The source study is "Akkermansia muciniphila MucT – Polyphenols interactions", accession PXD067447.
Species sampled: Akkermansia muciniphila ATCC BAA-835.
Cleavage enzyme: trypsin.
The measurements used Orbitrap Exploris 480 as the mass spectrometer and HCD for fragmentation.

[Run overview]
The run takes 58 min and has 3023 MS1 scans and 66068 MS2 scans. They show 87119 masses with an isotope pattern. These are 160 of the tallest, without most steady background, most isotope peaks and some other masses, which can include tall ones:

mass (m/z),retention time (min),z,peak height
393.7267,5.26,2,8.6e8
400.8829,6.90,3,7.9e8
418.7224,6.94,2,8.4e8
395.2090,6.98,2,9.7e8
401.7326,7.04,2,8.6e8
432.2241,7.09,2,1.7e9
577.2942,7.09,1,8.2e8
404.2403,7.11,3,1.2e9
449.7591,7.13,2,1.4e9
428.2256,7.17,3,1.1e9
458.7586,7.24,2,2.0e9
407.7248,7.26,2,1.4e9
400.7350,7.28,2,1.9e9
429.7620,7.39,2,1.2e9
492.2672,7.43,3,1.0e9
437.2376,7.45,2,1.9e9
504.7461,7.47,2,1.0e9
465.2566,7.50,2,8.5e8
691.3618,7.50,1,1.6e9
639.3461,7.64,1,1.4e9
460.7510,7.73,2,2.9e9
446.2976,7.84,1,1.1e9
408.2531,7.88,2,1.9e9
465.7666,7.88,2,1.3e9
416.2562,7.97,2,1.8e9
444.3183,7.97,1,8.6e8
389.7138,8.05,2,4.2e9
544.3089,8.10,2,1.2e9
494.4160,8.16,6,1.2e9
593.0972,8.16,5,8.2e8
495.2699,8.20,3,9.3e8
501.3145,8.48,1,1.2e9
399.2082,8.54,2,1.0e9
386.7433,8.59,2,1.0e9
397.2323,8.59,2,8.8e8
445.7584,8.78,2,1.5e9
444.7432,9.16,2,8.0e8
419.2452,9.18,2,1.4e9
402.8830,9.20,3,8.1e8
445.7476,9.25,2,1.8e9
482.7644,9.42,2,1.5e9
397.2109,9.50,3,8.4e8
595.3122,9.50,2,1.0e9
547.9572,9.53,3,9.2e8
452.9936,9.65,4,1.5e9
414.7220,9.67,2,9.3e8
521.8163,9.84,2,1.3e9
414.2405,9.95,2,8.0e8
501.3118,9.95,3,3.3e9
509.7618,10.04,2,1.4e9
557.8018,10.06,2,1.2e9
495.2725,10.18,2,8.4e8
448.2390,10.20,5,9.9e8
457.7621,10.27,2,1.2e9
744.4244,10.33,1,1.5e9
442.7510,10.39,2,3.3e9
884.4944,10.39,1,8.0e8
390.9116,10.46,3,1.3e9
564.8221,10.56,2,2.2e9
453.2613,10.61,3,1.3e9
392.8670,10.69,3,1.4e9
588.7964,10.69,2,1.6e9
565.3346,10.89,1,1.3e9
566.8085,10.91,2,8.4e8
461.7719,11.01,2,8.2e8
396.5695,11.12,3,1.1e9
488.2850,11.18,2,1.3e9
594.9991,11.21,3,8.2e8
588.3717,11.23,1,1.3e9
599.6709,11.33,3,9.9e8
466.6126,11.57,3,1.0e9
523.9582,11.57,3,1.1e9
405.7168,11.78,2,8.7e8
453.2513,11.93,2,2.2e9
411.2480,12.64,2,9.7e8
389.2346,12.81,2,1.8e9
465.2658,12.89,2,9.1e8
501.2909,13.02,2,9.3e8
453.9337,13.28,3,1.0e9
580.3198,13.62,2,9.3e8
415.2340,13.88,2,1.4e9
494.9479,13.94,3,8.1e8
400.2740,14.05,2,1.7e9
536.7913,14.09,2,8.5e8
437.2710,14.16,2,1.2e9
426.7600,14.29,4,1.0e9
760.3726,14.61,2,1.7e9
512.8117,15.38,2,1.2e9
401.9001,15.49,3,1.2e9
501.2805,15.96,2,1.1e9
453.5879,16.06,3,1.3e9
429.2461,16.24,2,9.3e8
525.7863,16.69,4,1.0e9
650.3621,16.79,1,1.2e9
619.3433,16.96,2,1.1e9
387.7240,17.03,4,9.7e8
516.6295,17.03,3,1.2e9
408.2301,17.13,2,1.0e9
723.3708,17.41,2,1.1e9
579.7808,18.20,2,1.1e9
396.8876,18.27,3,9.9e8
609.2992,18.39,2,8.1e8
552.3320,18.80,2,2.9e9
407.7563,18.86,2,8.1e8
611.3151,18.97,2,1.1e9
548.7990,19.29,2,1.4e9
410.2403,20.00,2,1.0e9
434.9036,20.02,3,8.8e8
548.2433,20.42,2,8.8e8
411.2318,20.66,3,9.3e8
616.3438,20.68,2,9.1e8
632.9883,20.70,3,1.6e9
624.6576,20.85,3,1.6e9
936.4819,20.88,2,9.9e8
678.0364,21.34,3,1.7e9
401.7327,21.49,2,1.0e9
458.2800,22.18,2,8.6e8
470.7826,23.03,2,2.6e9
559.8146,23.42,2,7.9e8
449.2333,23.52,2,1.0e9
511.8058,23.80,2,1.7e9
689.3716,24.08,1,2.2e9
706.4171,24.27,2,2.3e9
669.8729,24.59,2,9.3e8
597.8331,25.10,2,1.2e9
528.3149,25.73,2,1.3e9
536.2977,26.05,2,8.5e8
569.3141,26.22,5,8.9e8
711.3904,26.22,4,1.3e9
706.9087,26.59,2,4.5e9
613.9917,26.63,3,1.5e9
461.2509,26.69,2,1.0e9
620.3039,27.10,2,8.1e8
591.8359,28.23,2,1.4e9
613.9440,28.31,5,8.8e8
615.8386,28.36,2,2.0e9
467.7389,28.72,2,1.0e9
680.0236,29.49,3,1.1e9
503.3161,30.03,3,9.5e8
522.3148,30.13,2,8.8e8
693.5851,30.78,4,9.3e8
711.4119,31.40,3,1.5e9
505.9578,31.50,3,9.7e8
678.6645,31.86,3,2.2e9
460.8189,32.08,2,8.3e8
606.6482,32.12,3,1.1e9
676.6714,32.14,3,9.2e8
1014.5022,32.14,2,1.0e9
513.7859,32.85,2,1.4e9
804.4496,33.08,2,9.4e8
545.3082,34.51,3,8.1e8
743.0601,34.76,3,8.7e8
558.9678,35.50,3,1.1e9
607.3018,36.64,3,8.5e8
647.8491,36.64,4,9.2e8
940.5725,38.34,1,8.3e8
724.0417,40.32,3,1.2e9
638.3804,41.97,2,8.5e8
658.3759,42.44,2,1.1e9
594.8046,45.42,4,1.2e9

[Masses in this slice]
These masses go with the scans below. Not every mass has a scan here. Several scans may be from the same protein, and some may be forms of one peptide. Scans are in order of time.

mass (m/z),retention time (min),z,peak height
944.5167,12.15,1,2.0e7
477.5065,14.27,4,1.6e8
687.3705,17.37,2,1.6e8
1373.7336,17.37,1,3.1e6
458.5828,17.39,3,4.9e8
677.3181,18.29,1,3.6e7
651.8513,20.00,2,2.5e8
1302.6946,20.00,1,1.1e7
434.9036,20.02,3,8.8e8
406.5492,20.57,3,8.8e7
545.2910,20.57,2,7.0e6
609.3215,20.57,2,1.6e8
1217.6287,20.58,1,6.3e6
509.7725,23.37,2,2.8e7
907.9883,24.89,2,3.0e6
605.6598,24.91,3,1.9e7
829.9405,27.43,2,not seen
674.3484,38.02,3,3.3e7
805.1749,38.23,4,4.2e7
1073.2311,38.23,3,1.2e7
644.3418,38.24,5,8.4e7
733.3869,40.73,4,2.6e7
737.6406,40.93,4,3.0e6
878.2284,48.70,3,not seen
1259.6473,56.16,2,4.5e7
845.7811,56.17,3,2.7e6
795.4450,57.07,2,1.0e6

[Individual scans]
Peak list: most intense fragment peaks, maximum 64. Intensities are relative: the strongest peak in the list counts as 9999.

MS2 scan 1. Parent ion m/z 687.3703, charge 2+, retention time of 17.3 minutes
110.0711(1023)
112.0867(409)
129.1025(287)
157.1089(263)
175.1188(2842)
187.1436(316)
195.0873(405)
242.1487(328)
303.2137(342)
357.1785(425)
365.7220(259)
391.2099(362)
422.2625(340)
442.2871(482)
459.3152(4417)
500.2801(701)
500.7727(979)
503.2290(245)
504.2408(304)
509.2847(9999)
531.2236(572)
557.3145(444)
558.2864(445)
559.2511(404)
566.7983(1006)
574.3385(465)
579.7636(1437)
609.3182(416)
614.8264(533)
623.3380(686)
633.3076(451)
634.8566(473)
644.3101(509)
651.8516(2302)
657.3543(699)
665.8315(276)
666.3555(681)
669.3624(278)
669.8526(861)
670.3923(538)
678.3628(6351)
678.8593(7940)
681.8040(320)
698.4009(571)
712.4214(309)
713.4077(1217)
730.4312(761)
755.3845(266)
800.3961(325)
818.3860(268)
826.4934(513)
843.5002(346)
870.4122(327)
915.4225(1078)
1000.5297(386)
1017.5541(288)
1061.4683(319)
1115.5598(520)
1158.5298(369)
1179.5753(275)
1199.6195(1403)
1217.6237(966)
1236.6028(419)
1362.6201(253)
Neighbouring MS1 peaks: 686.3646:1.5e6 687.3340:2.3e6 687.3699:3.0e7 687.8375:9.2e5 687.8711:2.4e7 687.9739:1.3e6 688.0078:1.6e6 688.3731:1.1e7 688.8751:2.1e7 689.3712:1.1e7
What each peak is: 175.1188 y1 +R, 459.3152 y3 +KR, 574.3385 y4 +D, 730.4312 y6 +GV, 365.7220 y6++, 422.2625 y7++ +L, 1017.5541 y8 +C(pam), 509.2847 y8++, 566.7983 y9++ +D, 623.3380 y10++ +L, 242.1487 b3 +GAL, 357.1785 b4 +D, 531.2236 b5 +C(pam), 644.3101 b6 +L, 800.3961 b8 +GV, 915.4225 b9 +D, 1199.6195 b11 +KR, 157.1089 y1-H2O, 442.2871 y3-NH3, 557.3145 y4-NH3, 712.4214 y6-H2O, 713.4077 y6-NH3, 826.4934 y7-NH3, 1000.5297 y8-NH3, 500.2801 y8-H2O++, 500.7727 y8-NH3++, 1115.5598 y9-NH3, 558.2864 y9-NH3++, 614.8264 y10-NH3++, 503.2290 a5, 678.3628 parent-H2O++, 678.8593 parent-NH3++, 112.0867 imm. R-NH3
Suggested sequence: GALDC(pam)LGVDKRR (prob. 90%)
From: Small ribosomal subunit protein uS12 (rpsL, B2UMU4)

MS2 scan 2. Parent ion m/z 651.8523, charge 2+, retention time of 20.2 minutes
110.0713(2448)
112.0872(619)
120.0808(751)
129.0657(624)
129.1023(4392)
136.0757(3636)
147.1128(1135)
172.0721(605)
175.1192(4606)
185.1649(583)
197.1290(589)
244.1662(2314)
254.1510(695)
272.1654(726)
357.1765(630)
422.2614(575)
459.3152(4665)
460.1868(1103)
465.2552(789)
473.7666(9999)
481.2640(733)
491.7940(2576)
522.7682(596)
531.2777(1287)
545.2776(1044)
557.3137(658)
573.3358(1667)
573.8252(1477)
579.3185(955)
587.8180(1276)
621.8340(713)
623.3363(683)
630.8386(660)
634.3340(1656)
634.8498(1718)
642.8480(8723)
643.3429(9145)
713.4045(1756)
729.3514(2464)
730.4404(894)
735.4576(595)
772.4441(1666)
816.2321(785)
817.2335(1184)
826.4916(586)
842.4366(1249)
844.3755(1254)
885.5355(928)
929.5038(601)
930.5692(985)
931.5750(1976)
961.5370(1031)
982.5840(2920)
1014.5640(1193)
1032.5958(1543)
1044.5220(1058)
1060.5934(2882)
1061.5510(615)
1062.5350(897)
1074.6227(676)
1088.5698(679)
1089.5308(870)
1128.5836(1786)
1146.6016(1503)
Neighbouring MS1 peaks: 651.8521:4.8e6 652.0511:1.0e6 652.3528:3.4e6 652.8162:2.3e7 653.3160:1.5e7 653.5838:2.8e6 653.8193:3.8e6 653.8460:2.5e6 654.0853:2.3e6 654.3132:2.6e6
Relative to scan 1, this peptide measures about 71.04 Da lighter. The peaks in common include that scan's b4, y1, y3, y6 and y7++. Moved by the same mass, divided by the ion's charge: scan 1's b5 to 460.1868, b8 to 729.3514, b9 to 844.3755, b11 to 1128.5836, y8++ to 473.7666.
What each peak is: 175.1192 y1 +R, 459.3152 y3 +KR, 730.4404 y6 +GVD, 422.2614 y7++ +L, 473.7666 y8++ +C, 1061.5510 y9 +D, 531.2777 y9++, 587.8180 y10++ +L, 623.3363 y11++ +A, 129.0657 b2 +GA, 357.1765 b4 +LD, 460.1868 b5 +C, 729.3514 b8 +LGV, 844.3755 b9 +D, 1128.5836 b11 +KR, 557.3137 y4-NH3, 713.4045 y6-NH3, 826.4916 y7-NH3, 929.5038 y8-NH3, 465.2552 y8-NH3++, 1044.5220 y9-NH3, 522.7682 y9-NH3++, 642.8480 parent-H2O++, 643.3429 parent-NH3++, 112.0872 imm. R-NH3
Suggested sequence: GALDCLGVDKRR (prob. 99%)
From: Small ribosomal subunit protein uS12 (rpsL, B2UMU4)

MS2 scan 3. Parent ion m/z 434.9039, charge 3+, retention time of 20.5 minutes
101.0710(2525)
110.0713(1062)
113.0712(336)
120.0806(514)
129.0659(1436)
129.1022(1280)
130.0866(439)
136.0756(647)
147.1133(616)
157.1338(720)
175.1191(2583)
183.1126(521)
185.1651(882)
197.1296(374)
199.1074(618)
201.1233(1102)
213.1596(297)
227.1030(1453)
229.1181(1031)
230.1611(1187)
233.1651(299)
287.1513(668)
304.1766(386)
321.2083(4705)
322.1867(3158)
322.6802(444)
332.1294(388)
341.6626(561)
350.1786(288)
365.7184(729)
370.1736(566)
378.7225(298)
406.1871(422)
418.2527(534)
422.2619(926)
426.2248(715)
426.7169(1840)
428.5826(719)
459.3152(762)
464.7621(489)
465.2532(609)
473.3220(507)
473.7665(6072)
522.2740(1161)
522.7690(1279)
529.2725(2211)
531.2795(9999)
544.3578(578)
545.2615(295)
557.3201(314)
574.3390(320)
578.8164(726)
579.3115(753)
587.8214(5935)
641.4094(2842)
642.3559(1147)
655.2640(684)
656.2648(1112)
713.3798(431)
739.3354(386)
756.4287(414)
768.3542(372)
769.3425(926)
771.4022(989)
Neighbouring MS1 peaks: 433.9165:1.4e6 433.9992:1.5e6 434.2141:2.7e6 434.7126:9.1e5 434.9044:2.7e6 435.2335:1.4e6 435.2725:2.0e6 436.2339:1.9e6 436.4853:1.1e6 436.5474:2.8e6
The same neutral mass as scan 2, in a different charge state and at about the same time. The peaks in common include that scan's b2, y1, y3, y7++, y8++, y9++ and y10++.
What each peak is: 175.1191 y1 +R, 459.3152 y3 +KR, 230.1611 y3++, 574.3390 y4 +D, 365.7184 y6++ +GV, 422.2619 y7++ +L, 473.7665 y8++ +C, 531.2795 y9++ +D, 587.8214 y10++ +L, 129.0659 b2 +GA, 557.3201 y4-NH3, 464.7621 y8-H2O++, 465.2532 y8-NH3++, 522.2740 y9-H2O++, 522.7690 y9-NH3++, 578.8164 y10-H2O++, 579.3115 y10-NH3++, 101.0710 a2, 201.1233 internal LD-CO, 229.1181 internal LD, 332.1294 internal LDC
Suggested sequence: GALDCLGVDKRR (prob. 99%)
From: Small ribosomal subunit protein uS12 (rpsL, B2UMU4)

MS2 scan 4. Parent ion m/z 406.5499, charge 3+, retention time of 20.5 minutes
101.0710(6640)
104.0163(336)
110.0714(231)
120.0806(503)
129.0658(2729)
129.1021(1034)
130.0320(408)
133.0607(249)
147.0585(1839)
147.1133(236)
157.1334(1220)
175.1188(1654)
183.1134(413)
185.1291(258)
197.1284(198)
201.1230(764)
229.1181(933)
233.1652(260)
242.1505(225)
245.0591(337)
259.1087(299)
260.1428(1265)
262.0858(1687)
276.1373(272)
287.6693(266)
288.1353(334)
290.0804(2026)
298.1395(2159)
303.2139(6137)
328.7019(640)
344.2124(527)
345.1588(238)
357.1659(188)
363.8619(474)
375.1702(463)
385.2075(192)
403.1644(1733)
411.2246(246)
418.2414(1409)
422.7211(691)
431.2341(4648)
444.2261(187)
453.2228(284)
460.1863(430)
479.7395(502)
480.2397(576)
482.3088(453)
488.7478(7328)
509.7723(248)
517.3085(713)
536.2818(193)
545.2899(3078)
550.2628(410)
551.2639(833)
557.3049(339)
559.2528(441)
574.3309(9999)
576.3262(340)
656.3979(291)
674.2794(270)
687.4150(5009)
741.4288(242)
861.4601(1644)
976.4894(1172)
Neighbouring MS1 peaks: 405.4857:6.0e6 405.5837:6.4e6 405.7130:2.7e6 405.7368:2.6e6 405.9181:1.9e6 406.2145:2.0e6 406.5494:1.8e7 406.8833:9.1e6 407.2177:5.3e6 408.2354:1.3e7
Against scan 1, this peptide measures about 156.10 Da lighter. Recurring here: scan 1's b3 and y1. Moved by the same mass, divided by the ion's charge: scan 1's y3 to 303.2139 (y2 here), y4 to 418.2414 (y3 here), y6 to 574.3309 (y5 here), y6++ to 287.6693 (y5++ here), y7++ to 344.2124 (y6++ here).
What each peak is: 175.1188 y1 +R, 303.2139 y2 +K, 418.2414 y3 +D, 517.3085 y4 +V, 574.3309 y5 +G, 287.6693 y5++, 687.4150 y6 +L, 344.2124 y6++, 861.4601 y7 +C(pam), 431.2341 y7++, 976.4894 y8 +D, 488.7478 y8++, 545.2899 y9++ +L, 363.8619 y9+++, 129.0658 b2 +GA, 242.1505 b3 +L, 557.3049 y5-NH3, 422.7211 y7-NH3++, 479.7395 y8-H2O++, 480.2397 y8-NH3++, 536.2818 y9-H2O++, 101.0710 a2, 157.1334 internal AL-CO, 185.1291 internal AL, 201.1230 internal LD-CO, 229.1181 internal LD, 260.1428 internal C(pam)L-CO, 262.0858 internal DC(pam)-CO, 288.1353 internal C(pam)L, 290.0804 internal DC(pam), 345.1588 internal C(pam)LG, 385.2075 internal LGVD, 403.1644 internal LDC(pam), 444.2261 internal C(pam)LGV, 460.1863 internal DC(pam)LG
Suggested sequence: GALDC(pam)LGVDKR (prob. 90%)
From: Small ribosomal subunit protein uS12 (rpsL, B2UMU4)

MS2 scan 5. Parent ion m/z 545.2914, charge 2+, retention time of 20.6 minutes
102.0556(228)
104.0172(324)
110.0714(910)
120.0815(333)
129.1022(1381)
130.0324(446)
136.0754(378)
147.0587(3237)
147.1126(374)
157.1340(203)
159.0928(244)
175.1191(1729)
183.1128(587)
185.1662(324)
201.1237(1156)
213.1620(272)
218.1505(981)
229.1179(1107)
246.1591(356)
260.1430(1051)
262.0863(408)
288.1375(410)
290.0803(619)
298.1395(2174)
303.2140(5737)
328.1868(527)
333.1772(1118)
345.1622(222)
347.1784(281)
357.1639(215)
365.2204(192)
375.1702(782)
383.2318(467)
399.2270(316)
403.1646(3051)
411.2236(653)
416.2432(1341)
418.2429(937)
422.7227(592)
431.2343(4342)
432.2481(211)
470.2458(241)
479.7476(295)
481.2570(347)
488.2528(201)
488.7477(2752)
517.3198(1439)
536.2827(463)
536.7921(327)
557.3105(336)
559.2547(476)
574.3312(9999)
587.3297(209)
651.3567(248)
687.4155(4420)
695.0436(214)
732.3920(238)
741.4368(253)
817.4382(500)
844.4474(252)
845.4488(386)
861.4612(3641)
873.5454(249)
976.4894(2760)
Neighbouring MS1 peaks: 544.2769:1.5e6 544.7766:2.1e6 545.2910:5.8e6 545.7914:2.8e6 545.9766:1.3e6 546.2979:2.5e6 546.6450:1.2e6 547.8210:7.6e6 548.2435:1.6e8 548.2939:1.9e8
Against scan 4, this peptide measures about 128.06 Da lighter. The two peak together, so the shorter may have broken off the longer in the ion source. Recurring here: scan 4's y1, y2, y3, y5 and y6.
What each peak is: 175.1191 y1 +R, 303.2140 y2 +K, 418.2429 y3 +D, 574.3312 y5 +GV, 687.4155 y6 +L, 403.1646 b4, 557.3105 y5-NH3, 157.1340 a2, 375.1702 a4, 536.2827 parent-H2O++
Suggested sequence: ALDCLGVDKR (prob. 80%) / LADCLGVDKR (prob. 15%)
From: Small ribosomal subunit protein uS12 (rpsL, B2UMU4), if the peptide is right

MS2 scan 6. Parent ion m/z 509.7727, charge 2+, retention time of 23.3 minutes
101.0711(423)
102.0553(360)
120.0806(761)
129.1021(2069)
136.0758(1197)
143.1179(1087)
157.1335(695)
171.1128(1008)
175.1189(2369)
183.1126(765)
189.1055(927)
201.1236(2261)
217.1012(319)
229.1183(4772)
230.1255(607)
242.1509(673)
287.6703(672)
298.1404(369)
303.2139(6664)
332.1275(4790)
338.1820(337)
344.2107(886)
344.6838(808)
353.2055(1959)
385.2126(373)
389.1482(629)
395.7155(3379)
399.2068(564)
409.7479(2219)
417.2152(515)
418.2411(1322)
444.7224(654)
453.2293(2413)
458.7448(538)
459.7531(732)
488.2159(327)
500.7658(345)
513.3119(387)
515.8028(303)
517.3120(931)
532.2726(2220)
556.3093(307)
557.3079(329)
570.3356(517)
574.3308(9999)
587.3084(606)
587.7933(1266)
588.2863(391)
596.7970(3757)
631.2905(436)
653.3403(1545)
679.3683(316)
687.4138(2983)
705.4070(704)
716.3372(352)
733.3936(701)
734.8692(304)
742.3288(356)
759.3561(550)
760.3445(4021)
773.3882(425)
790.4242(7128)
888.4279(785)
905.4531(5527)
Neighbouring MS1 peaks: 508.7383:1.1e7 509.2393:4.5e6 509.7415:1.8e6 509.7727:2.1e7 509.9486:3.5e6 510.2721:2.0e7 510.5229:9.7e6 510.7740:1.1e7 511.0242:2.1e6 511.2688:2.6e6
Against scan 4, the neutral mass is about 199.10 Da lighter. Shared peaks include that scan's y1, y2, y3, y4, y5, y5++, y6 and y6++.
What each peak is: 175.1189 y1 +R, 303.2139 y2 +K, 418.2411 y3 +D, 517.3120 y4 +V, 574.3308 y5 +G, 287.6703 y5++, 687.4138 y6 +L, 344.2107 y6++, 790.4242 y7 +C, 395.7155 y7++, 905.4531 y8 +D, 453.2293 y8++, 229.1183 b2 +LD, 332.1275 b3 +C, 557.3079 y5-NH3, 888.4279 y8-NH3, 201.1236 a2, 500.7658 parent-H2O++, 143.1179 internal LG-CO, 171.1128 internal LG, 189.1055 internal CL-CO, 217.1012 internal CL, 389.1482 internal DCLG
Suggested sequence: LDCLGVDKR (prob. 99%)
From: Small ribosomal subunit protein uS12 (rpsL, B2UMU4)

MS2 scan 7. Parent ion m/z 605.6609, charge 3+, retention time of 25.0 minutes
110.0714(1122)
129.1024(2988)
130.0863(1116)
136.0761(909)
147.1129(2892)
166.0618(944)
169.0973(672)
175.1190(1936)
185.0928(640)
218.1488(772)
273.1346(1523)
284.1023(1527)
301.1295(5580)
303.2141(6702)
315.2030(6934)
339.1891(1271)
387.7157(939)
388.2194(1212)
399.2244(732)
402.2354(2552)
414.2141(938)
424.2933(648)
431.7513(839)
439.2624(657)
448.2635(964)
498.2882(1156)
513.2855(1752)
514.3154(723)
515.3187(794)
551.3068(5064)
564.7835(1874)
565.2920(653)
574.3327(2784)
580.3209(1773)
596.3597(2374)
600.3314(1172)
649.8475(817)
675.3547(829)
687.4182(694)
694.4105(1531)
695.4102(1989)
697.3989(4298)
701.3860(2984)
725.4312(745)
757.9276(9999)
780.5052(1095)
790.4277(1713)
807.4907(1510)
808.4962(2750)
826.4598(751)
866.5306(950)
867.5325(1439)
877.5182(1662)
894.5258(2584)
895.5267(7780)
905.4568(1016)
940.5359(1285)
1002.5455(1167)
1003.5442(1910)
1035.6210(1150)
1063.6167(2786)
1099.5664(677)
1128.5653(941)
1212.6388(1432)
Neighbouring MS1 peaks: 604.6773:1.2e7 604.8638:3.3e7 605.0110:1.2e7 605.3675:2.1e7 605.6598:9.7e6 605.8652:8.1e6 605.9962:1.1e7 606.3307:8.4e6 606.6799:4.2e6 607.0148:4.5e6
Relative to scan 6, the neutral mass is about 796.43 Da heavier. The peaks in common include that scan's y1, y2, y5, y6, y7 and y8. Shifted by that mass: that scan's b3 to 1128.5653 (b10 here).
What each peak is: 175.1190 y1 +R, 303.2141 y2 +K, 574.3327 y5 +GVD, 687.4182 y6 +L, 790.4277 y7 +C, 905.4568 y8 +D, 701.3860 y13++, 757.9276 y14++ +I, 826.4598 y15++ +H, 551.3068 y15+++, 301.1295 b2 +YH, 414.2141 b3 +I, 513.2855 b4 +V, 399.2244 b7++ +RGA, 1128.5653 b10 +LDC, 564.7835 b10++, 649.8475 b12++ +LG, 565.2920 y11-NH3++, 273.1346 a2, 110.0714 imm. H, 136.0761 imm. Y
Suggested sequence: YHIVRGALDCLGVDKR (prob. 99%)
From: Small ribosomal subunit protein uS12 (rpsL, B2UMU4)
Likely co-fragmented peptide: RLPMPVLSPAK [z=2] - 147.1129 y1, 218.1488 y2, 315.2030 y3, 402.2354 y4, 498.2882 b4, 515.3187 y5, 694.4105 b6, 807.4907 b7, 894.5258 b8

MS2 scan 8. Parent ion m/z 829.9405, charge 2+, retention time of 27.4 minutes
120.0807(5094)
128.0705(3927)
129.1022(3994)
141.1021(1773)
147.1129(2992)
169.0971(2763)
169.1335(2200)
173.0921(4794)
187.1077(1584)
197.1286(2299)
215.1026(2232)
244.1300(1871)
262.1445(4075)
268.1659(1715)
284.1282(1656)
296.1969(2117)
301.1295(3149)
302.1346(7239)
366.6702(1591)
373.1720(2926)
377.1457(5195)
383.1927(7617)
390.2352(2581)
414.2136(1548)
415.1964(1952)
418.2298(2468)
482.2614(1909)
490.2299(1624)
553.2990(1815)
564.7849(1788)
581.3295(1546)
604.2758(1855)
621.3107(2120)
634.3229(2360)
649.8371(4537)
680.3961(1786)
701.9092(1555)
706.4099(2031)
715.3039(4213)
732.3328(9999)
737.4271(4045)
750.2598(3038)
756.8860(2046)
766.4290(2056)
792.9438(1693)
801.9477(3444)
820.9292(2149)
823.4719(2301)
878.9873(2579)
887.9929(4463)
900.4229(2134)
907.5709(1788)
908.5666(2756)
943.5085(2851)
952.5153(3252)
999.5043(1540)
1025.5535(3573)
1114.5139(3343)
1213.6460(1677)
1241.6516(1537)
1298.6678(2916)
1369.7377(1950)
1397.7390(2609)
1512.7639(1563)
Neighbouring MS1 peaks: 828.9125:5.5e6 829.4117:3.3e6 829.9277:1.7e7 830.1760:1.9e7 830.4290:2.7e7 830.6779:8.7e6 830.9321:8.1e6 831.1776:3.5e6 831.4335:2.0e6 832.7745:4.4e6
Against scan 7, the neutral mass is about 156.09 Da lighter. The peaks in common include scan 7's b2, b3, b10++ and b12++. Shifted by that mass: scan 7's y5 to 418.2298 (y4 here), y7 to 634.3229 (y6 here).
What each peak is: 147.1129 y1 +K, 418.2298 y4 +GVD, 634.3229 y6 +CL, 301.1295 b2 +YH, 414.2136 b3 +I, 1025.5535 b9, 564.7849 b10++ +C, 1241.6516 b11 +L, 1298.6678 b12 +G, 649.8371 b12++, 1397.7390 b13 +V, 1512.7639 b14 +D, 756.8860 b14++, 129.1022 y1-H2O, 244.1300 y2-H2O, 1213.6460 a11, 1369.7377 a13, 820.9292 parent-H2O++
Suggested sequence: YHIVRGALDCLGVDK (prob. 98%)
From: Small ribosomal subunit protein uS12 (rpsL, B2UMU4)

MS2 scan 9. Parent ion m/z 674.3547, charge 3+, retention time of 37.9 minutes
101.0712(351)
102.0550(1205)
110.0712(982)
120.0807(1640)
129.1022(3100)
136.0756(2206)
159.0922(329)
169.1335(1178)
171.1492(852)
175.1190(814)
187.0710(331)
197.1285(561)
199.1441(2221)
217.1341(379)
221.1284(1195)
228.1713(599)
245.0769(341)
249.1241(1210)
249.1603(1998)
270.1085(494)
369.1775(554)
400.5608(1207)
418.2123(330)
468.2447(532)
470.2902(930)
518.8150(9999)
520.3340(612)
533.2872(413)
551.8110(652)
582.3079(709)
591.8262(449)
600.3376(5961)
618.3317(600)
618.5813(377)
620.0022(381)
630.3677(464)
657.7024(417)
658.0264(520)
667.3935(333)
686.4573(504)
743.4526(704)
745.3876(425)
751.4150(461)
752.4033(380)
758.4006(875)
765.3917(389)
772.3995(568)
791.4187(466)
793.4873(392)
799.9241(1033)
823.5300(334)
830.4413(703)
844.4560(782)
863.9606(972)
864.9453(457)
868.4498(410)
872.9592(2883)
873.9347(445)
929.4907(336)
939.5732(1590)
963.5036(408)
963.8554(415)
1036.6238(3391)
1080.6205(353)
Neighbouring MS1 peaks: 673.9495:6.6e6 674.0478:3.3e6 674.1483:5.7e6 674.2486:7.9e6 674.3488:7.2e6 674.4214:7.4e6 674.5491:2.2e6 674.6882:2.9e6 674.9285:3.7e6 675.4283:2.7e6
What each peak is: 175.1190 y1 +R, 686.4573 y6, 1080.6205 y9 +QEH, 751.4150 y13++, 844.4560 y15++ +GE, 872.9592 y16++ +G, 582.3079 y16+++, 929.4907 y17++ +I, 620.0022 y17+++, 863.9606 y16-H2O++, 249.1603 a2, 101.0712 imm. Q, 102.0550 imm. E, 110.0712 imm. H, 136.0756 imm. Y
Suggested sequence: YIGGEGHNLQEHSIVLVR (prob. 90%)
From: Small ribosomal subunit protein uS12 (rpsL, B2UMU4)

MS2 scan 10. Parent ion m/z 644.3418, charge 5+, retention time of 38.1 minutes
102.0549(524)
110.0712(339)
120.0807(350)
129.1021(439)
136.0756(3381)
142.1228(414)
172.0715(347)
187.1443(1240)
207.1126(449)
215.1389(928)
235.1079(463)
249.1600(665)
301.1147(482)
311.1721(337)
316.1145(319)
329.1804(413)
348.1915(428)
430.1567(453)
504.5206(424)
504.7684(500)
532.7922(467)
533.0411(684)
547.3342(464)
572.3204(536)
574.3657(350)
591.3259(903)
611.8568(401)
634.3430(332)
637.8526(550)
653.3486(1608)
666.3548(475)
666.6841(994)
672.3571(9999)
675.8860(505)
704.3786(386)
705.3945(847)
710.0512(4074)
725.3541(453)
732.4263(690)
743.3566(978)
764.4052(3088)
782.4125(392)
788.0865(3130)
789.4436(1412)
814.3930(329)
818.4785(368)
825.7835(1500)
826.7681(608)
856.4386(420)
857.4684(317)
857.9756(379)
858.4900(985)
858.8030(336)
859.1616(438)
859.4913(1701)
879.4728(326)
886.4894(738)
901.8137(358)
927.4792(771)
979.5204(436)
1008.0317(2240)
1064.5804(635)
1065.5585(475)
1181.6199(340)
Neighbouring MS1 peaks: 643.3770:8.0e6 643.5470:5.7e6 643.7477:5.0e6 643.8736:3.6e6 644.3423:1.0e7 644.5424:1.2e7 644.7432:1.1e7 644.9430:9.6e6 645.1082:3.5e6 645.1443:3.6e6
What each peak is: 547.3342 y10++, 611.8568 y11++ +E, 675.8860 y12++ +Q, 732.4263 y13++ +L, 789.4436 y14++ +N, 857.9756 y15++ +H, 572.3204 y15+++, 886.4894 y16++ +G, 591.3259 y16+++, 634.3430 y17+++ +E, 979.5204 y18++ +G, 653.3486 y18+++, 1008.0317 y19++ +G, 672.3571 y19+++, 1064.5804 y20++ +I, 710.0512 y20+++, 764.4052 y21+++ +Y, 1181.6199 y22++ +A, 788.0865 y22+++, 825.7835 y23+++ +I, 858.8030 y24+++ +V, 901.8137 y25+++ +E, 215.1389 b2 +LT, 329.1804 b3 +N, 743.3566 b7, 856.4386 b8 +I, 927.4792 b9 +A, 311.1721 b3-H2O, 725.3541 b7-H2O, 187.1443 a2, 172.0715 internal NG, 207.1126 internal AY-CO, 235.1079 internal AY, 301.1147 internal NGE, 316.1145 internal GEE, 348.1915 internal IAY, 430.1567 internal NGEE, 102.0549 imm. E, 110.0712 imm. H, 136.0756 imm. Y
Suggested sequence: LTNGEEVIAYIGGEGHNLQEHSIVLVRGGR (prob. 99%)
From: Small ribosomal subunit protein uS12 (rpsL, B2UMU4)

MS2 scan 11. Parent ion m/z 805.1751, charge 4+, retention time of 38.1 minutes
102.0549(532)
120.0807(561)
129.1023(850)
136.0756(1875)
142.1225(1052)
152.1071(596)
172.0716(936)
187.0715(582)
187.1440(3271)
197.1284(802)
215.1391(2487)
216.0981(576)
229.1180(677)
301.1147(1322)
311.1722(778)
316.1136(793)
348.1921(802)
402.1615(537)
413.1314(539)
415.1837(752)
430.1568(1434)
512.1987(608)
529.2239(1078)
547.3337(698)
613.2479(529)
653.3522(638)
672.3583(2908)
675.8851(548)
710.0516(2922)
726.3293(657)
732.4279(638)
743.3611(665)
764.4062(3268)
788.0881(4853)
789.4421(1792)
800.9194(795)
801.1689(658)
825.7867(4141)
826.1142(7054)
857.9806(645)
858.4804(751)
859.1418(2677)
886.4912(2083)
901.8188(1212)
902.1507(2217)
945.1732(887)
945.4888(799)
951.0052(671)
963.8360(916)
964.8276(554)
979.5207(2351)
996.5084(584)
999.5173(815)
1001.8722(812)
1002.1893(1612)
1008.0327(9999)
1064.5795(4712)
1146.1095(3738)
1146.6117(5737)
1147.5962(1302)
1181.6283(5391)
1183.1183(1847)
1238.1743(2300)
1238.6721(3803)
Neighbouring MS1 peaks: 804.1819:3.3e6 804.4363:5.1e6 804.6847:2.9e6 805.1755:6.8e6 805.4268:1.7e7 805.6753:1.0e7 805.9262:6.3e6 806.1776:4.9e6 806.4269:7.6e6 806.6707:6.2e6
Same neutral mass as scan 10, at another charge and at about the same time. The peaks in common include that scan's y19+++, y20++, y20+++, y21+++, y22++, y22+++, y23+++ and y25+++.
What each peak is: 547.3337 y10++, 675.8851 y12++ +QE, 732.4279 y13++ +L, 789.4421 y14++ +N, 857.9806 y15++ +H, 886.4912 y16++ +G, 951.0052 y17++ +E, 979.5207 y18++ +G, 653.3522 y18+++, 1008.0327 y19++ +G, 672.3583 y19+++, 1064.5795 y20++ +I, 710.0516 y20+++, 1146.1095 y21++ +Y, 764.4062 y21+++, 1181.6283 y22++ +A, 788.0881 y22+++, 1238.1743 y23++ +I, 825.7867 y23+++, 901.8188 y25+++ +EV, 963.8360 y27+++ +GE, 215.1391 b2 +LT, 743.3611 b7, 999.5173 y19-NH3++, 197.1284 b2-H2O, 311.1722 b3-H2O, 726.3293 b7-NH3, 187.1440 a2, 800.9194 parent-NH3++++, 172.0716 internal NG, 187.0715 internal GE, 216.0981 internal TN, 229.1180 internal EV, 301.1147 internal NGE, 316.1136 internal GEE, 348.1921 internal IAY, 402.1615 internal TNGE, 415.1837 internal GEEV, 430.1568 internal NGEE, 102.0549 imm. E, 136.0756 imm. Y, 801.1689 parent-NH3++++ isotope, 826.1142 y23+++ isotope, 858.4804 y15++ isotope, 902.1507 y25+++ isotope, 1146.6117 y21++ isotope, 1238.6721 y23++ isotope
Suggested sequence: LTNGEEVIAYIGGEGHNLQEHSIVLVRGGR (prob. 99%)
From: Small ribosomal subunit protein uS12 (rpsL, B2UMU4)

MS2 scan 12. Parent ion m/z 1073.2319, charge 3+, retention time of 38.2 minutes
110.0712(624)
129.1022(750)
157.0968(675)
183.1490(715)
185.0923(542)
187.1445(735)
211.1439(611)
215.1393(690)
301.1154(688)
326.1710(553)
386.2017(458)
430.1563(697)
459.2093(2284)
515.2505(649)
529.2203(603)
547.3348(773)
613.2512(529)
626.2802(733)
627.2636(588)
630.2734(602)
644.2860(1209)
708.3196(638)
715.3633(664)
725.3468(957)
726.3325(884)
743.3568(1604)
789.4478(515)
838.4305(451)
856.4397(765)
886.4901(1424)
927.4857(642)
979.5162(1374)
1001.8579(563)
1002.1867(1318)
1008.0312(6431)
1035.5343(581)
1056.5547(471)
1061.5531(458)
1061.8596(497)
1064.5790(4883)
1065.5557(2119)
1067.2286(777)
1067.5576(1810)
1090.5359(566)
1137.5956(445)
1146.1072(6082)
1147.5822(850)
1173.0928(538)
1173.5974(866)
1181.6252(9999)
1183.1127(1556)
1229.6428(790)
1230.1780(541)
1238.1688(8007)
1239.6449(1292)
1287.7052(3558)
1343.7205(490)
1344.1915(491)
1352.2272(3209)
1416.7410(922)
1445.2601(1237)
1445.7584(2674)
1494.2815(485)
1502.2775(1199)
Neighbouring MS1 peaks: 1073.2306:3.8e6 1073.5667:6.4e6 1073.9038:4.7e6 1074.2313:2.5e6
Same neutral mass as scan 10, at another charge and at about the same time. The peaks in common include scan 10's b9, y10++, y14++, y16++, y18++, y19++, y20++ and y22++.
What each peak is: 547.3348 y10++, 789.4478 y14++, 886.4901 y16++ +GH, 979.5162 y18++ +GE, 1008.0312 y19++ +G, 1064.5790 y20++ +I, 1146.1072 y21++ +Y, 1181.6252 y22++ +A, 1238.1688 y23++ +I, 1287.7052 y24++ +V, 1352.2272 y25++ +E, 1416.7410 y26++ +E, 1445.2601 y27++ +G, 1502.2775 y28++ +N, 1001.8579 y28+++, 1035.5343 y29+++ +T, 215.1393 b2 +LT, 386.2017 b4 +NG, 515.2505 b5 +E, 644.2860 b6 +E, 743.3568 b7 +V, 856.4397 b8 +I, 927.4857 b9 +A, 1090.5359 b10 +Y, 1137.5956 y21-NH3++, 1173.0928 y22-NH3++, 1229.6428 y23-NH3++, 1343.7205 y25-NH3++, 626.2802 b6-H2O, 627.2636 b6-NH3, 725.3468 b7-H2O, 726.3325 b7-NH3, 838.4305 b8-H2O, 187.1445 a2, 715.3633 a7, 1067.2286 parent-H2O+++, 1067.5576 parent-NH3+++, 301.1154 internal NGE, 430.1563 internal NGEE, 110.0712 imm. H, 1002.1867 y28+++ isotope, 1173.5974 y22-NH3++ isotope, 1445.7584 y27++ isotope
Suggested sequence: LTNGEEVIAYIGGEGHNLQEHSIVLVRGGR (prob. 90%)
From: Small ribosomal subunit protein uS12 (rpsL, B2UMU4)

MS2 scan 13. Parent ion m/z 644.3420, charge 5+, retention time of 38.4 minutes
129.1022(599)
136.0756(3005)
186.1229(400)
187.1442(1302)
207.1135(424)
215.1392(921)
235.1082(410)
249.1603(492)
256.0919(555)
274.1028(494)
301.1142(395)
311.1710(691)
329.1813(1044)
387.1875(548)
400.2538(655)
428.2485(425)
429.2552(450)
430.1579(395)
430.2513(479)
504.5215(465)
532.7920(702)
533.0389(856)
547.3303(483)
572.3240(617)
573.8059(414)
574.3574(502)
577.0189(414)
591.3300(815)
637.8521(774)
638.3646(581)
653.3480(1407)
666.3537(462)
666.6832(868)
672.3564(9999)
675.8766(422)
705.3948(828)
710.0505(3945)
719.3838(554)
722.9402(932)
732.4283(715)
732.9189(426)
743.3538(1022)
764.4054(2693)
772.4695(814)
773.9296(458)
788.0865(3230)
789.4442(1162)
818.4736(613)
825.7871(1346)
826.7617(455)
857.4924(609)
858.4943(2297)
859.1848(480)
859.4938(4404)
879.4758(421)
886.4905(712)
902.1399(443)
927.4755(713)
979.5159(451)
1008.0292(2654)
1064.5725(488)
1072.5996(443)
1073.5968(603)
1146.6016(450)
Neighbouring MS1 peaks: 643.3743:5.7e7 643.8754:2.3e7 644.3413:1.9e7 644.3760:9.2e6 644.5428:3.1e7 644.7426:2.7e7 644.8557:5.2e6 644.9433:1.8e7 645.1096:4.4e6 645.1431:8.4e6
Same neutral mass as scan 12, at another charge and at about the same time. The peaks in common include scan 12's b7, b9, y10++, y14++, y16++, y18++, y19++ and y20++.
What each peak is: 547.3303 y10++, 675.8766 y12++ +QE, 732.4283 y13++ +L, 789.4442 y14++ +N, 572.3240 y15+++ +H, 886.4905 y16++ +G, 591.3300 y16+++, 979.5159 y18++ +GE, 653.3480 y18+++, 1008.0292 y19++ +G, 672.3564 y19+++, 1064.5725 y20++ +I, 710.0505 y20+++, 764.4054 y21+++ +Y, 788.0865 y22+++ +A, 825.7871 y23+++ +I, 215.1392 b2 +LT, 329.1813 b3 +N, 743.3538 b7, 927.4755 b9 +IA, 311.1710 b3-H2O, 187.1442 a2, 207.1135 internal AY-CO, 235.1082 internal AY, 301.1142 internal NGE, 430.1579 internal NGEE, 136.0756 imm. Y
Suggested sequence: LTNGEEVIAYIGGEGHNLQEHSIVLVRGGR (prob. 90%)
From: Small ribosomal subunit protein uS12 (rpsL, B2UMU4)

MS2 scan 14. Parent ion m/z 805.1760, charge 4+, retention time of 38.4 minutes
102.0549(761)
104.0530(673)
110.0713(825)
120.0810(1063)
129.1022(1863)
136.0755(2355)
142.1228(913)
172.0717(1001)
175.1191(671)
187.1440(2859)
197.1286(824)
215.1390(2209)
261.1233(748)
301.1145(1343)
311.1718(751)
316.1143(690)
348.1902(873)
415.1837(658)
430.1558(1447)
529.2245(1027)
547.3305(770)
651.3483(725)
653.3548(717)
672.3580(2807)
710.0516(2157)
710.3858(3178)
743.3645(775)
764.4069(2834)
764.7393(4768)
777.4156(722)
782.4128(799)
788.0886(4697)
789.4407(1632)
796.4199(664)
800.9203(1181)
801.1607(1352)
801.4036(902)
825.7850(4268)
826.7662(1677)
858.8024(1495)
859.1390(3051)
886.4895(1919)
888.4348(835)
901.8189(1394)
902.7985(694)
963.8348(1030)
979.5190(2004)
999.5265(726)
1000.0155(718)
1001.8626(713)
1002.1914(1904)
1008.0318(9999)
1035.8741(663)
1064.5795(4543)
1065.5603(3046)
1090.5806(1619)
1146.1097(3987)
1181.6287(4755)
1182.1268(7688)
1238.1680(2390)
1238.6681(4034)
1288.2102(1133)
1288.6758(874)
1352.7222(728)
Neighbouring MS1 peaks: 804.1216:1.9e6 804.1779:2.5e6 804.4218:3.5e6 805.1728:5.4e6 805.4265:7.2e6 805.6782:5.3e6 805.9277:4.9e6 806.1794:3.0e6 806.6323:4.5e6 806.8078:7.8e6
Same neutral mass as scan 12, in a different charge state and at about the same time. The peaks in common include scan 12's y16++, y18++, y19++, y20++, y21++, y22++, y23++ and y28+++.
What each peak is: 175.1191 y1 +R, 547.3305 y10++, 789.4407 y14++, 886.4895 y16++ +GH, 979.5190 y18++ +GE, 653.3548 y18+++, 1008.0318 y19++ +G, 672.3580 y19+++, 1064.5795 y20++ +I, 710.0516 y20+++, 1146.1097 y21++ +Y, 764.4069 y21+++, 1181.6287 y22++ +A, 788.0886 y22+++, 1238.1680 y23++ +I, 825.7850 y23+++, 858.8024 y24+++ +V, 901.8189 y25+++ +E, 963.8348 y27+++ +GE, 1001.8626 y28+++ +N, 215.1390 b2 +LT, 743.3645 b7, 999.5265 y19-NH3++, 197.1286 b2-H2O, 311.1718 b3-H2O, 187.1440 a2, 800.9203 parent-NH3++++, 172.0717 internal NG, 301.1145 internal NGE, 316.1143 internal GEE, 348.1902 internal IAY, 415.1837 internal GEEV, 430.1558 internal NGEE, 102.0549 imm. E, 110.0713 imm. H, 136.0755 imm. Y, 710.3858 y20+++ isotope, 764.7393 y21+++ isotope, 859.1390 y24+++ isotope, 1002.1914 y28+++ isotope, 1182.1268 y22++ isotope, 1238.6681 y23++ isotope
Suggested sequence: LTNGEEVIAYIGGEGHNLQEHSIVLVRGGR (prob. 90%)
From: Small ribosomal subunit protein uS12 (rpsL, B2UMU4)

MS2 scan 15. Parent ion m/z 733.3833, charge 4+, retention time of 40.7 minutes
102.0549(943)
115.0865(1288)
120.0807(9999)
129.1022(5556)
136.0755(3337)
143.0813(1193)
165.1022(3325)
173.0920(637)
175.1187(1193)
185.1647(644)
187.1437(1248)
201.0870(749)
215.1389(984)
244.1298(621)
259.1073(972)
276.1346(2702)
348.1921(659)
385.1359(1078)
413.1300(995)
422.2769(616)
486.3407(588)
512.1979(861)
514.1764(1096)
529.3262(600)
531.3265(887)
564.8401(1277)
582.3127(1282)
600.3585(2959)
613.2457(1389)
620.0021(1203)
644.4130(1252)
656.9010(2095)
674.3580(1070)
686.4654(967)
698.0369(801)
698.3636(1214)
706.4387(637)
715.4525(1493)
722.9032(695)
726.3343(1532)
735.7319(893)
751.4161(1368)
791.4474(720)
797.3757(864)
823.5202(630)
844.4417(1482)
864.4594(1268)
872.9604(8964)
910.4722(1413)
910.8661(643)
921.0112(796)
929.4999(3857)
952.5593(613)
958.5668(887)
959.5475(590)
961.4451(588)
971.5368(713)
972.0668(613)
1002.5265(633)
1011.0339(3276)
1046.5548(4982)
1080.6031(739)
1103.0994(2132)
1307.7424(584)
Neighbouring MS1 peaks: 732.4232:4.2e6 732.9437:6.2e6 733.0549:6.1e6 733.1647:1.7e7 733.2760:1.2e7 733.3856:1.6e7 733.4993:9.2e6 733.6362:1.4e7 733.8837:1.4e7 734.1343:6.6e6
Relative to scan 9, this peptide measures about 909.46 Da heavier. Shared peaks include scan 9's y6, y9, y13++, y15++, y16++, y16+++, y17++ and y17+++.
What each peak is: 175.1187 y1 +R, 486.3407 y4 +VLV, 686.4654 y6 +SI, 823.5202 y7 +H, 952.5593 y8 +E, 1080.6031 y9 +Q, 1307.7424 y11 +NL, 722.9032 y12++ +H, 751.4161 y13++ +G, 844.4417 y15++ +GE, 872.9604 y16++ +G, 582.3127 y16+++, 929.4999 y17++ +I, 620.0021 y17+++, 1011.0339 y18++ +Y, 674.3580 y18+++, 1046.5548 y19++ +A, 698.0369 y19+++, 1103.0994 y20++ +I, 735.7319 y20+++, 215.1389 b2 +LT, 726.3343 b7, 1002.5265 y18-NH3++, 187.1437 a2, 348.1921 internal IAY, 385.1359 internal TN(-nh3)GE, 413.1300 internal N(-nh3)GEE, 102.0549 imm. E, 136.0755 imm. Y
Suggested sequence: LTN(-nh3)GEEVIAYIGGEGHNLQEHSIVLVR (prob. 70%)
From: Small ribosomal subunit protein uS12 (rpsL, B2UMU4), if the peptide is right

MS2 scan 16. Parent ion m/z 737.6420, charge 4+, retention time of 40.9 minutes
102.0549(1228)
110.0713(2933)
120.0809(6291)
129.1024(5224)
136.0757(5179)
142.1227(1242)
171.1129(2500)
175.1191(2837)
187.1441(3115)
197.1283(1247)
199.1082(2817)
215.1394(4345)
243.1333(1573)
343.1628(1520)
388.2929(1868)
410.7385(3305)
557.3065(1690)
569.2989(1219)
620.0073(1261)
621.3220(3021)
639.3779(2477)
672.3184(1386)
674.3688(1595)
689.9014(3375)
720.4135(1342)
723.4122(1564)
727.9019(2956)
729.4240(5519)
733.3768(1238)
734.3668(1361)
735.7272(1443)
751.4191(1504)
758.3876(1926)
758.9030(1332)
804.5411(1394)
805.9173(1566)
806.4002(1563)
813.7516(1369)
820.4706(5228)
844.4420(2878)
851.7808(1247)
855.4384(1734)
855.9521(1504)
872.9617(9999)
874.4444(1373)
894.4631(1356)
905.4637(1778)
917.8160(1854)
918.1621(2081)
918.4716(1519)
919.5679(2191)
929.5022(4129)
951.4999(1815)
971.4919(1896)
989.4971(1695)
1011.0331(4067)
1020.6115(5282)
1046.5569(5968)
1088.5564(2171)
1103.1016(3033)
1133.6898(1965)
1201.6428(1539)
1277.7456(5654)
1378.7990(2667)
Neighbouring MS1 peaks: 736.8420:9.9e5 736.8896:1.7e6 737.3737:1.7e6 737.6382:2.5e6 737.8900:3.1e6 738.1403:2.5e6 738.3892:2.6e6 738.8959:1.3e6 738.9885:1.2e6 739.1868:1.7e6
Relative to scan 11, this peptide measures about 270.13 Da lighter. Recurring here: scan 11's b2. Shifted by that mass, divided by the ion's charge: that scan's y16++ to 751.4191 (y13++ here), y18++ to 844.4420 (y15++ here), y19++ to 872.9617 (y16++ here), y20++ to 929.5022 (y17++ here), y20+++ to 620.0073 (y17+++ here).
What each peak is: 175.1191 y1 +R, 751.4191 y13++, 844.4420 y15++ +GE, 872.9617 y16++ +G, 929.5022 y17++ +I, 620.0073 y17+++, 1011.0331 y18++ +Y, 674.3688 y18+++, 1046.5569 y19++ +A, 1103.1016 y20++ +I, 735.7272 y20+++, 215.1394 b2 +LT, 197.1283 b2-H2O, 989.4971 b19-H2O++, 187.1441 a2, 733.3768 parent-NH3++++, 102.0549 imm. E, 110.0713 imm. H, 136.0757 imm. Y
Suggested sequence: LTNGEEVIAYIGGEGHNLQEHSIVLVR (prob. 90%)
From: Small ribosomal subunit protein uS12 (rpsL, B2UMU4)

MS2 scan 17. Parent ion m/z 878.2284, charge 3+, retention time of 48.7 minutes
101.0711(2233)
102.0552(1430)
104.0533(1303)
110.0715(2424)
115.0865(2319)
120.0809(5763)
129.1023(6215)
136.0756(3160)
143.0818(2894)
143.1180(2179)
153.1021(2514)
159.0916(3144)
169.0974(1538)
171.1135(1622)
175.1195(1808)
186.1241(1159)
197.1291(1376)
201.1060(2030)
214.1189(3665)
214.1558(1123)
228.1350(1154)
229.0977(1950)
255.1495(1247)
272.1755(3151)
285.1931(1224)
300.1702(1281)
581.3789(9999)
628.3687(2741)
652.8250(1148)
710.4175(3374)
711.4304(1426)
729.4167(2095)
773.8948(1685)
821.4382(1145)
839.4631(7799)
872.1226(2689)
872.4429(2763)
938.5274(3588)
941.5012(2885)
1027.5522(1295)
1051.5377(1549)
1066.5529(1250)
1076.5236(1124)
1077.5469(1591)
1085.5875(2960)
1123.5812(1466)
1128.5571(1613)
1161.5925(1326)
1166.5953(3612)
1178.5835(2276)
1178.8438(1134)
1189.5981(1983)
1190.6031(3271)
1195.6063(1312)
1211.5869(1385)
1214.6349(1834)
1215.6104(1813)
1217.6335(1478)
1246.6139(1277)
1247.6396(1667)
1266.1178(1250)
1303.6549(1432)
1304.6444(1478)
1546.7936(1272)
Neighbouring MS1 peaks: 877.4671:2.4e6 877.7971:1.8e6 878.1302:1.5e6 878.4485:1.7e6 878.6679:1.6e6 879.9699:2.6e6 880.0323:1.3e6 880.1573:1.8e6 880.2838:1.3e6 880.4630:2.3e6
What each peak is: nothing assigned
Suggested sequence: no peptide assigned
Some peaks fit a peptide that may have been co-isolated: WLYDNRDLIGGLEFVEEPPVLR [z=3] - 175.1195 y1, 300.1702 b2, 581.3789 y5, 710.4175 y6, 839.4631 y7, 938.5274 y8, 1189.5981 b9, 1214.6349 y10, 1246.6139 b10

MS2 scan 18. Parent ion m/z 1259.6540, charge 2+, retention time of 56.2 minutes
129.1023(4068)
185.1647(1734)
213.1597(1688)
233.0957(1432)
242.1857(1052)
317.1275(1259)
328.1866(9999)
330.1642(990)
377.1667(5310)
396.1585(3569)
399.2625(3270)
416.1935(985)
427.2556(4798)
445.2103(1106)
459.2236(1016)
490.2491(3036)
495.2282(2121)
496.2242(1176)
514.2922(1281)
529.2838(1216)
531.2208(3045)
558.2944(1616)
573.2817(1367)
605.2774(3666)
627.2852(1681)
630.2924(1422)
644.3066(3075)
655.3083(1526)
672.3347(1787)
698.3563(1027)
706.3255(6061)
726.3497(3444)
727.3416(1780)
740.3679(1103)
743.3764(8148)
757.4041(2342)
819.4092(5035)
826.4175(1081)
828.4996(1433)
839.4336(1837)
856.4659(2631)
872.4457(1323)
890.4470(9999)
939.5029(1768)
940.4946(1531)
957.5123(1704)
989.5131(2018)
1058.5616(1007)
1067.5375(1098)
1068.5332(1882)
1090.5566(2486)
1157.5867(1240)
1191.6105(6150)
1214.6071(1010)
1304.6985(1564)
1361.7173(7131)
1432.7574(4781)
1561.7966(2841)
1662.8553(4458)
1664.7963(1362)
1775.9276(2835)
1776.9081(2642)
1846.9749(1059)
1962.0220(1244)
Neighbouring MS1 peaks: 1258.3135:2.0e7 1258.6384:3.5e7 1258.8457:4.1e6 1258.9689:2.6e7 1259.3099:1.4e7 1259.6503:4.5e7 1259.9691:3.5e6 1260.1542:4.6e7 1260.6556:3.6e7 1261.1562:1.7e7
What each peak is: 377.1667 y3 +KDD, 490.2491 y4 +L, 605.2774 y5 +D, 706.3255 y6 +T, 819.4092 y7 +L, 890.4470 y8 +A, 989.5131 y9 +V, 1090.5566 y10 +T, 1191.6105 y11 +T, 1304.6985 y12 +I, 1361.7173 y13 +G, 1432.7574 y14 +A, 1561.7966 y15 +E, 1662.8553 y16 +T, 1775.9276 y17 +L, 1846.9749 y18 +A, 213.1597 b2 +VI, 328.1866 b3 +D, 427.2556 b4 +V, 558.2944 b5 +M, 672.3347 b6 +N, 743.3764 b7 +A, 856.4659 b8 +L, 957.5123 b9 +T, 1157.5867 b11 +EA, 1214.6071 b12 +G, 655.3083 b6-NH3, 726.3497 b7-NH3, 839.4336 b8-NH3, 939.5029 b9-H2O, 1068.5332 b10-H2O, 185.1647 a2, 399.2625 a4, 242.1857 internal LK, 317.1275 internal MNA, 330.1642 internal LTD, 416.1935 internal VMNA, 459.2236 internal IDVM
Suggested sequence: VIDVMNALTEAGITTVALTDLKDD (prob. 99%)
From: Biopolymer transport protein ExbD/TolR (Amuc_0546, B2UP14)

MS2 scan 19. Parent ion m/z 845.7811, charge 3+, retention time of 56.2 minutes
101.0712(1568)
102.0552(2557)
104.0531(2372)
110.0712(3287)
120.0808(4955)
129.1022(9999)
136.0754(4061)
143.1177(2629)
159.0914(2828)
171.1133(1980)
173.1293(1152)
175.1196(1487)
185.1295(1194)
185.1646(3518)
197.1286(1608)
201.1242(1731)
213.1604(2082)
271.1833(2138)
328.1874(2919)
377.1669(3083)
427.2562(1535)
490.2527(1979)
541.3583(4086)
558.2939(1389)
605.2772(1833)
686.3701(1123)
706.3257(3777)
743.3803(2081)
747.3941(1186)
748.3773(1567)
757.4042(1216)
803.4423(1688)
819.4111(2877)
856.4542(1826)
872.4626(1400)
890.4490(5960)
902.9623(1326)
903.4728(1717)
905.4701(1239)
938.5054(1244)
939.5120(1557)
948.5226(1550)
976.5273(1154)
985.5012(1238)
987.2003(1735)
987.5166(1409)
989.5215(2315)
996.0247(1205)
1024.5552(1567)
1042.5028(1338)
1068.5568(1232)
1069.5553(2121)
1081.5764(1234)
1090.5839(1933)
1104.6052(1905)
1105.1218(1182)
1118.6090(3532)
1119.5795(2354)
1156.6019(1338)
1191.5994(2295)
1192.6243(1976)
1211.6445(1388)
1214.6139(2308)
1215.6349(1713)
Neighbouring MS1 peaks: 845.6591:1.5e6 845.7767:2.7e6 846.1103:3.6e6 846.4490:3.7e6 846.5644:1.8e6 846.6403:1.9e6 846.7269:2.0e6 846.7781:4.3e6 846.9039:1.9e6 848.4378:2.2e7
What each peak is: 377.1669 y3 +KDD, 490.2527 y4 +L, 605.2772 y5 +D, 706.3257 y6 +T, 819.4111 y7 +L, 890.4490 y8 +A, 989.5215 y9 +V, 1191.5994 y11 +TT, 213.1604 b2 +VI, 328.1874 b3 +D, 427.2562 b4 +V, 872.4626 b8, 1192.6243 b23-NH3++, 185.1646 a2, 102.0552 imm. E, 104.0531 imm. M
Suggested sequence: VIDVM(ox)NALTEAGITTVALTDLKDD as its M+1 isotope (prob. 90%)
From: Biopolymer transport protein ExbD/TolR (Amuc_0546, B2UP14)

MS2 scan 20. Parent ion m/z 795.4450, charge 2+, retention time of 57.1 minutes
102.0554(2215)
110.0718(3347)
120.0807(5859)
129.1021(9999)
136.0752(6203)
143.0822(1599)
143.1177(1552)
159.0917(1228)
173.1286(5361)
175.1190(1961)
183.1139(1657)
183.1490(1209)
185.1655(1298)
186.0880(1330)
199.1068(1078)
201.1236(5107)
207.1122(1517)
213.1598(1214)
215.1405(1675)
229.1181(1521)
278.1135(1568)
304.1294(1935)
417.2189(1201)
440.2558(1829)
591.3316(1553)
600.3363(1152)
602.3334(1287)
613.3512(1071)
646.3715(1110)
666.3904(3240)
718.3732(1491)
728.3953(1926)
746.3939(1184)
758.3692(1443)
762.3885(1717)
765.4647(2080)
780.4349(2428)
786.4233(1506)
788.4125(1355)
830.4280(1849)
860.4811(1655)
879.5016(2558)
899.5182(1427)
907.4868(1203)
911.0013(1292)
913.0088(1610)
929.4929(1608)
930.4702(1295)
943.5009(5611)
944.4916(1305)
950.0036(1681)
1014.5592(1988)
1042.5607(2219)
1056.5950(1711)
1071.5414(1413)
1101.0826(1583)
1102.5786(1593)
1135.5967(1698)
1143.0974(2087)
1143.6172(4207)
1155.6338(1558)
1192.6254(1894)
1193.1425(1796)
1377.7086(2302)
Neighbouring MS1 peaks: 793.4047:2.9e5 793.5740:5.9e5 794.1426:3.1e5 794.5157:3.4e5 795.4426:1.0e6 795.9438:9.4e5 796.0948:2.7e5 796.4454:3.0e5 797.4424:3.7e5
What each peak is: nothing assigned
Suggested sequence: no reliable match

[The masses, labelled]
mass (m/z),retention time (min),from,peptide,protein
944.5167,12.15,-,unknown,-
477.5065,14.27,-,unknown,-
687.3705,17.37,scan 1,GALDC(pam)LGVDKRR,rpsL
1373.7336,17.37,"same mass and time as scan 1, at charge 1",GALDC(pam)LGVDKRR,rpsL
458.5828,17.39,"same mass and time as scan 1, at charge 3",GALDC(pam)LGVDKRR,rpsL
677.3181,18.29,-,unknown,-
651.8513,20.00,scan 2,GALDCLGVDKRR,rpsL
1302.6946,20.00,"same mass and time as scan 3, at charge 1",GALDCLGVDKRR,rpsL
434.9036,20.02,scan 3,GALDCLGVDKRR,rpsL
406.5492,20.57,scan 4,GALDC(pam)LGVDKR,rpsL
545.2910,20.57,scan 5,ALDCLGVDKR (uncertain),"rpsL, if the peptide is right"
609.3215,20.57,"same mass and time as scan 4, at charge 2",GALDC(pam)LGVDKR,rpsL
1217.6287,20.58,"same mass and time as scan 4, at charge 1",GALDC(pam)LGVDKR,rpsL
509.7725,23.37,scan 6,LDCLGVDKR,rpsL
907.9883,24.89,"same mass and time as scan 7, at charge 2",YHIVRGALDCLGVDKR,rpsL
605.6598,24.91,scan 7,YHIVRGALDCLGVDKR,rpsL
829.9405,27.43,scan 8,YHIVRGALDCLGVDK,rpsL
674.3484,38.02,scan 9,YIGGEGHNLQEHSIVLVR,rpsL
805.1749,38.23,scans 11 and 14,LTNGEEVIAYIGGEGHNLQEHSIVLVRGGR,rpsL
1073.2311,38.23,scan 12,LTNGEEVIAYIGGEGHNLQEHSIVLVRGGR,rpsL
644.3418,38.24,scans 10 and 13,LTNGEEVIAYIGGEGHNLQEHSIVLVRGGR,rpsL
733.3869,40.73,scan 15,LTN(-nh3)GEEVIAYIGGEGHNLQEHSIVLVR (uncertain),"rpsL, if the peptide is right"
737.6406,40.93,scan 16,LTNGEEVIAYIGGEGHNLQEHSIVLVR,rpsL
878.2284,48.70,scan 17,unknown,-
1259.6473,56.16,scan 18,VIDVMNALTEAGITTVALTDLKDD,Biopolymer transport protein ExbD/TolR (B2UP14)
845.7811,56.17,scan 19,VIDVM(ox)NALTEAGITTVALTDLKDD as its M+1 isotope,Biopolymer transport protein ExbD/TolR (B2UP14)
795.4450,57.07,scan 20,unknown,-

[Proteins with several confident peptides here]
- Scans 1, 2, 3, 4, 6, 7, 8, 9, 10, 11, 12, 13, 14 and 16: 8 peptides of Small ribosomal subunit protein uS12 (rpsL, B2UMU4). These scans cover residues 57-86 and 95-111 of its 127 residues. Scans 5 and 15 may belong here too.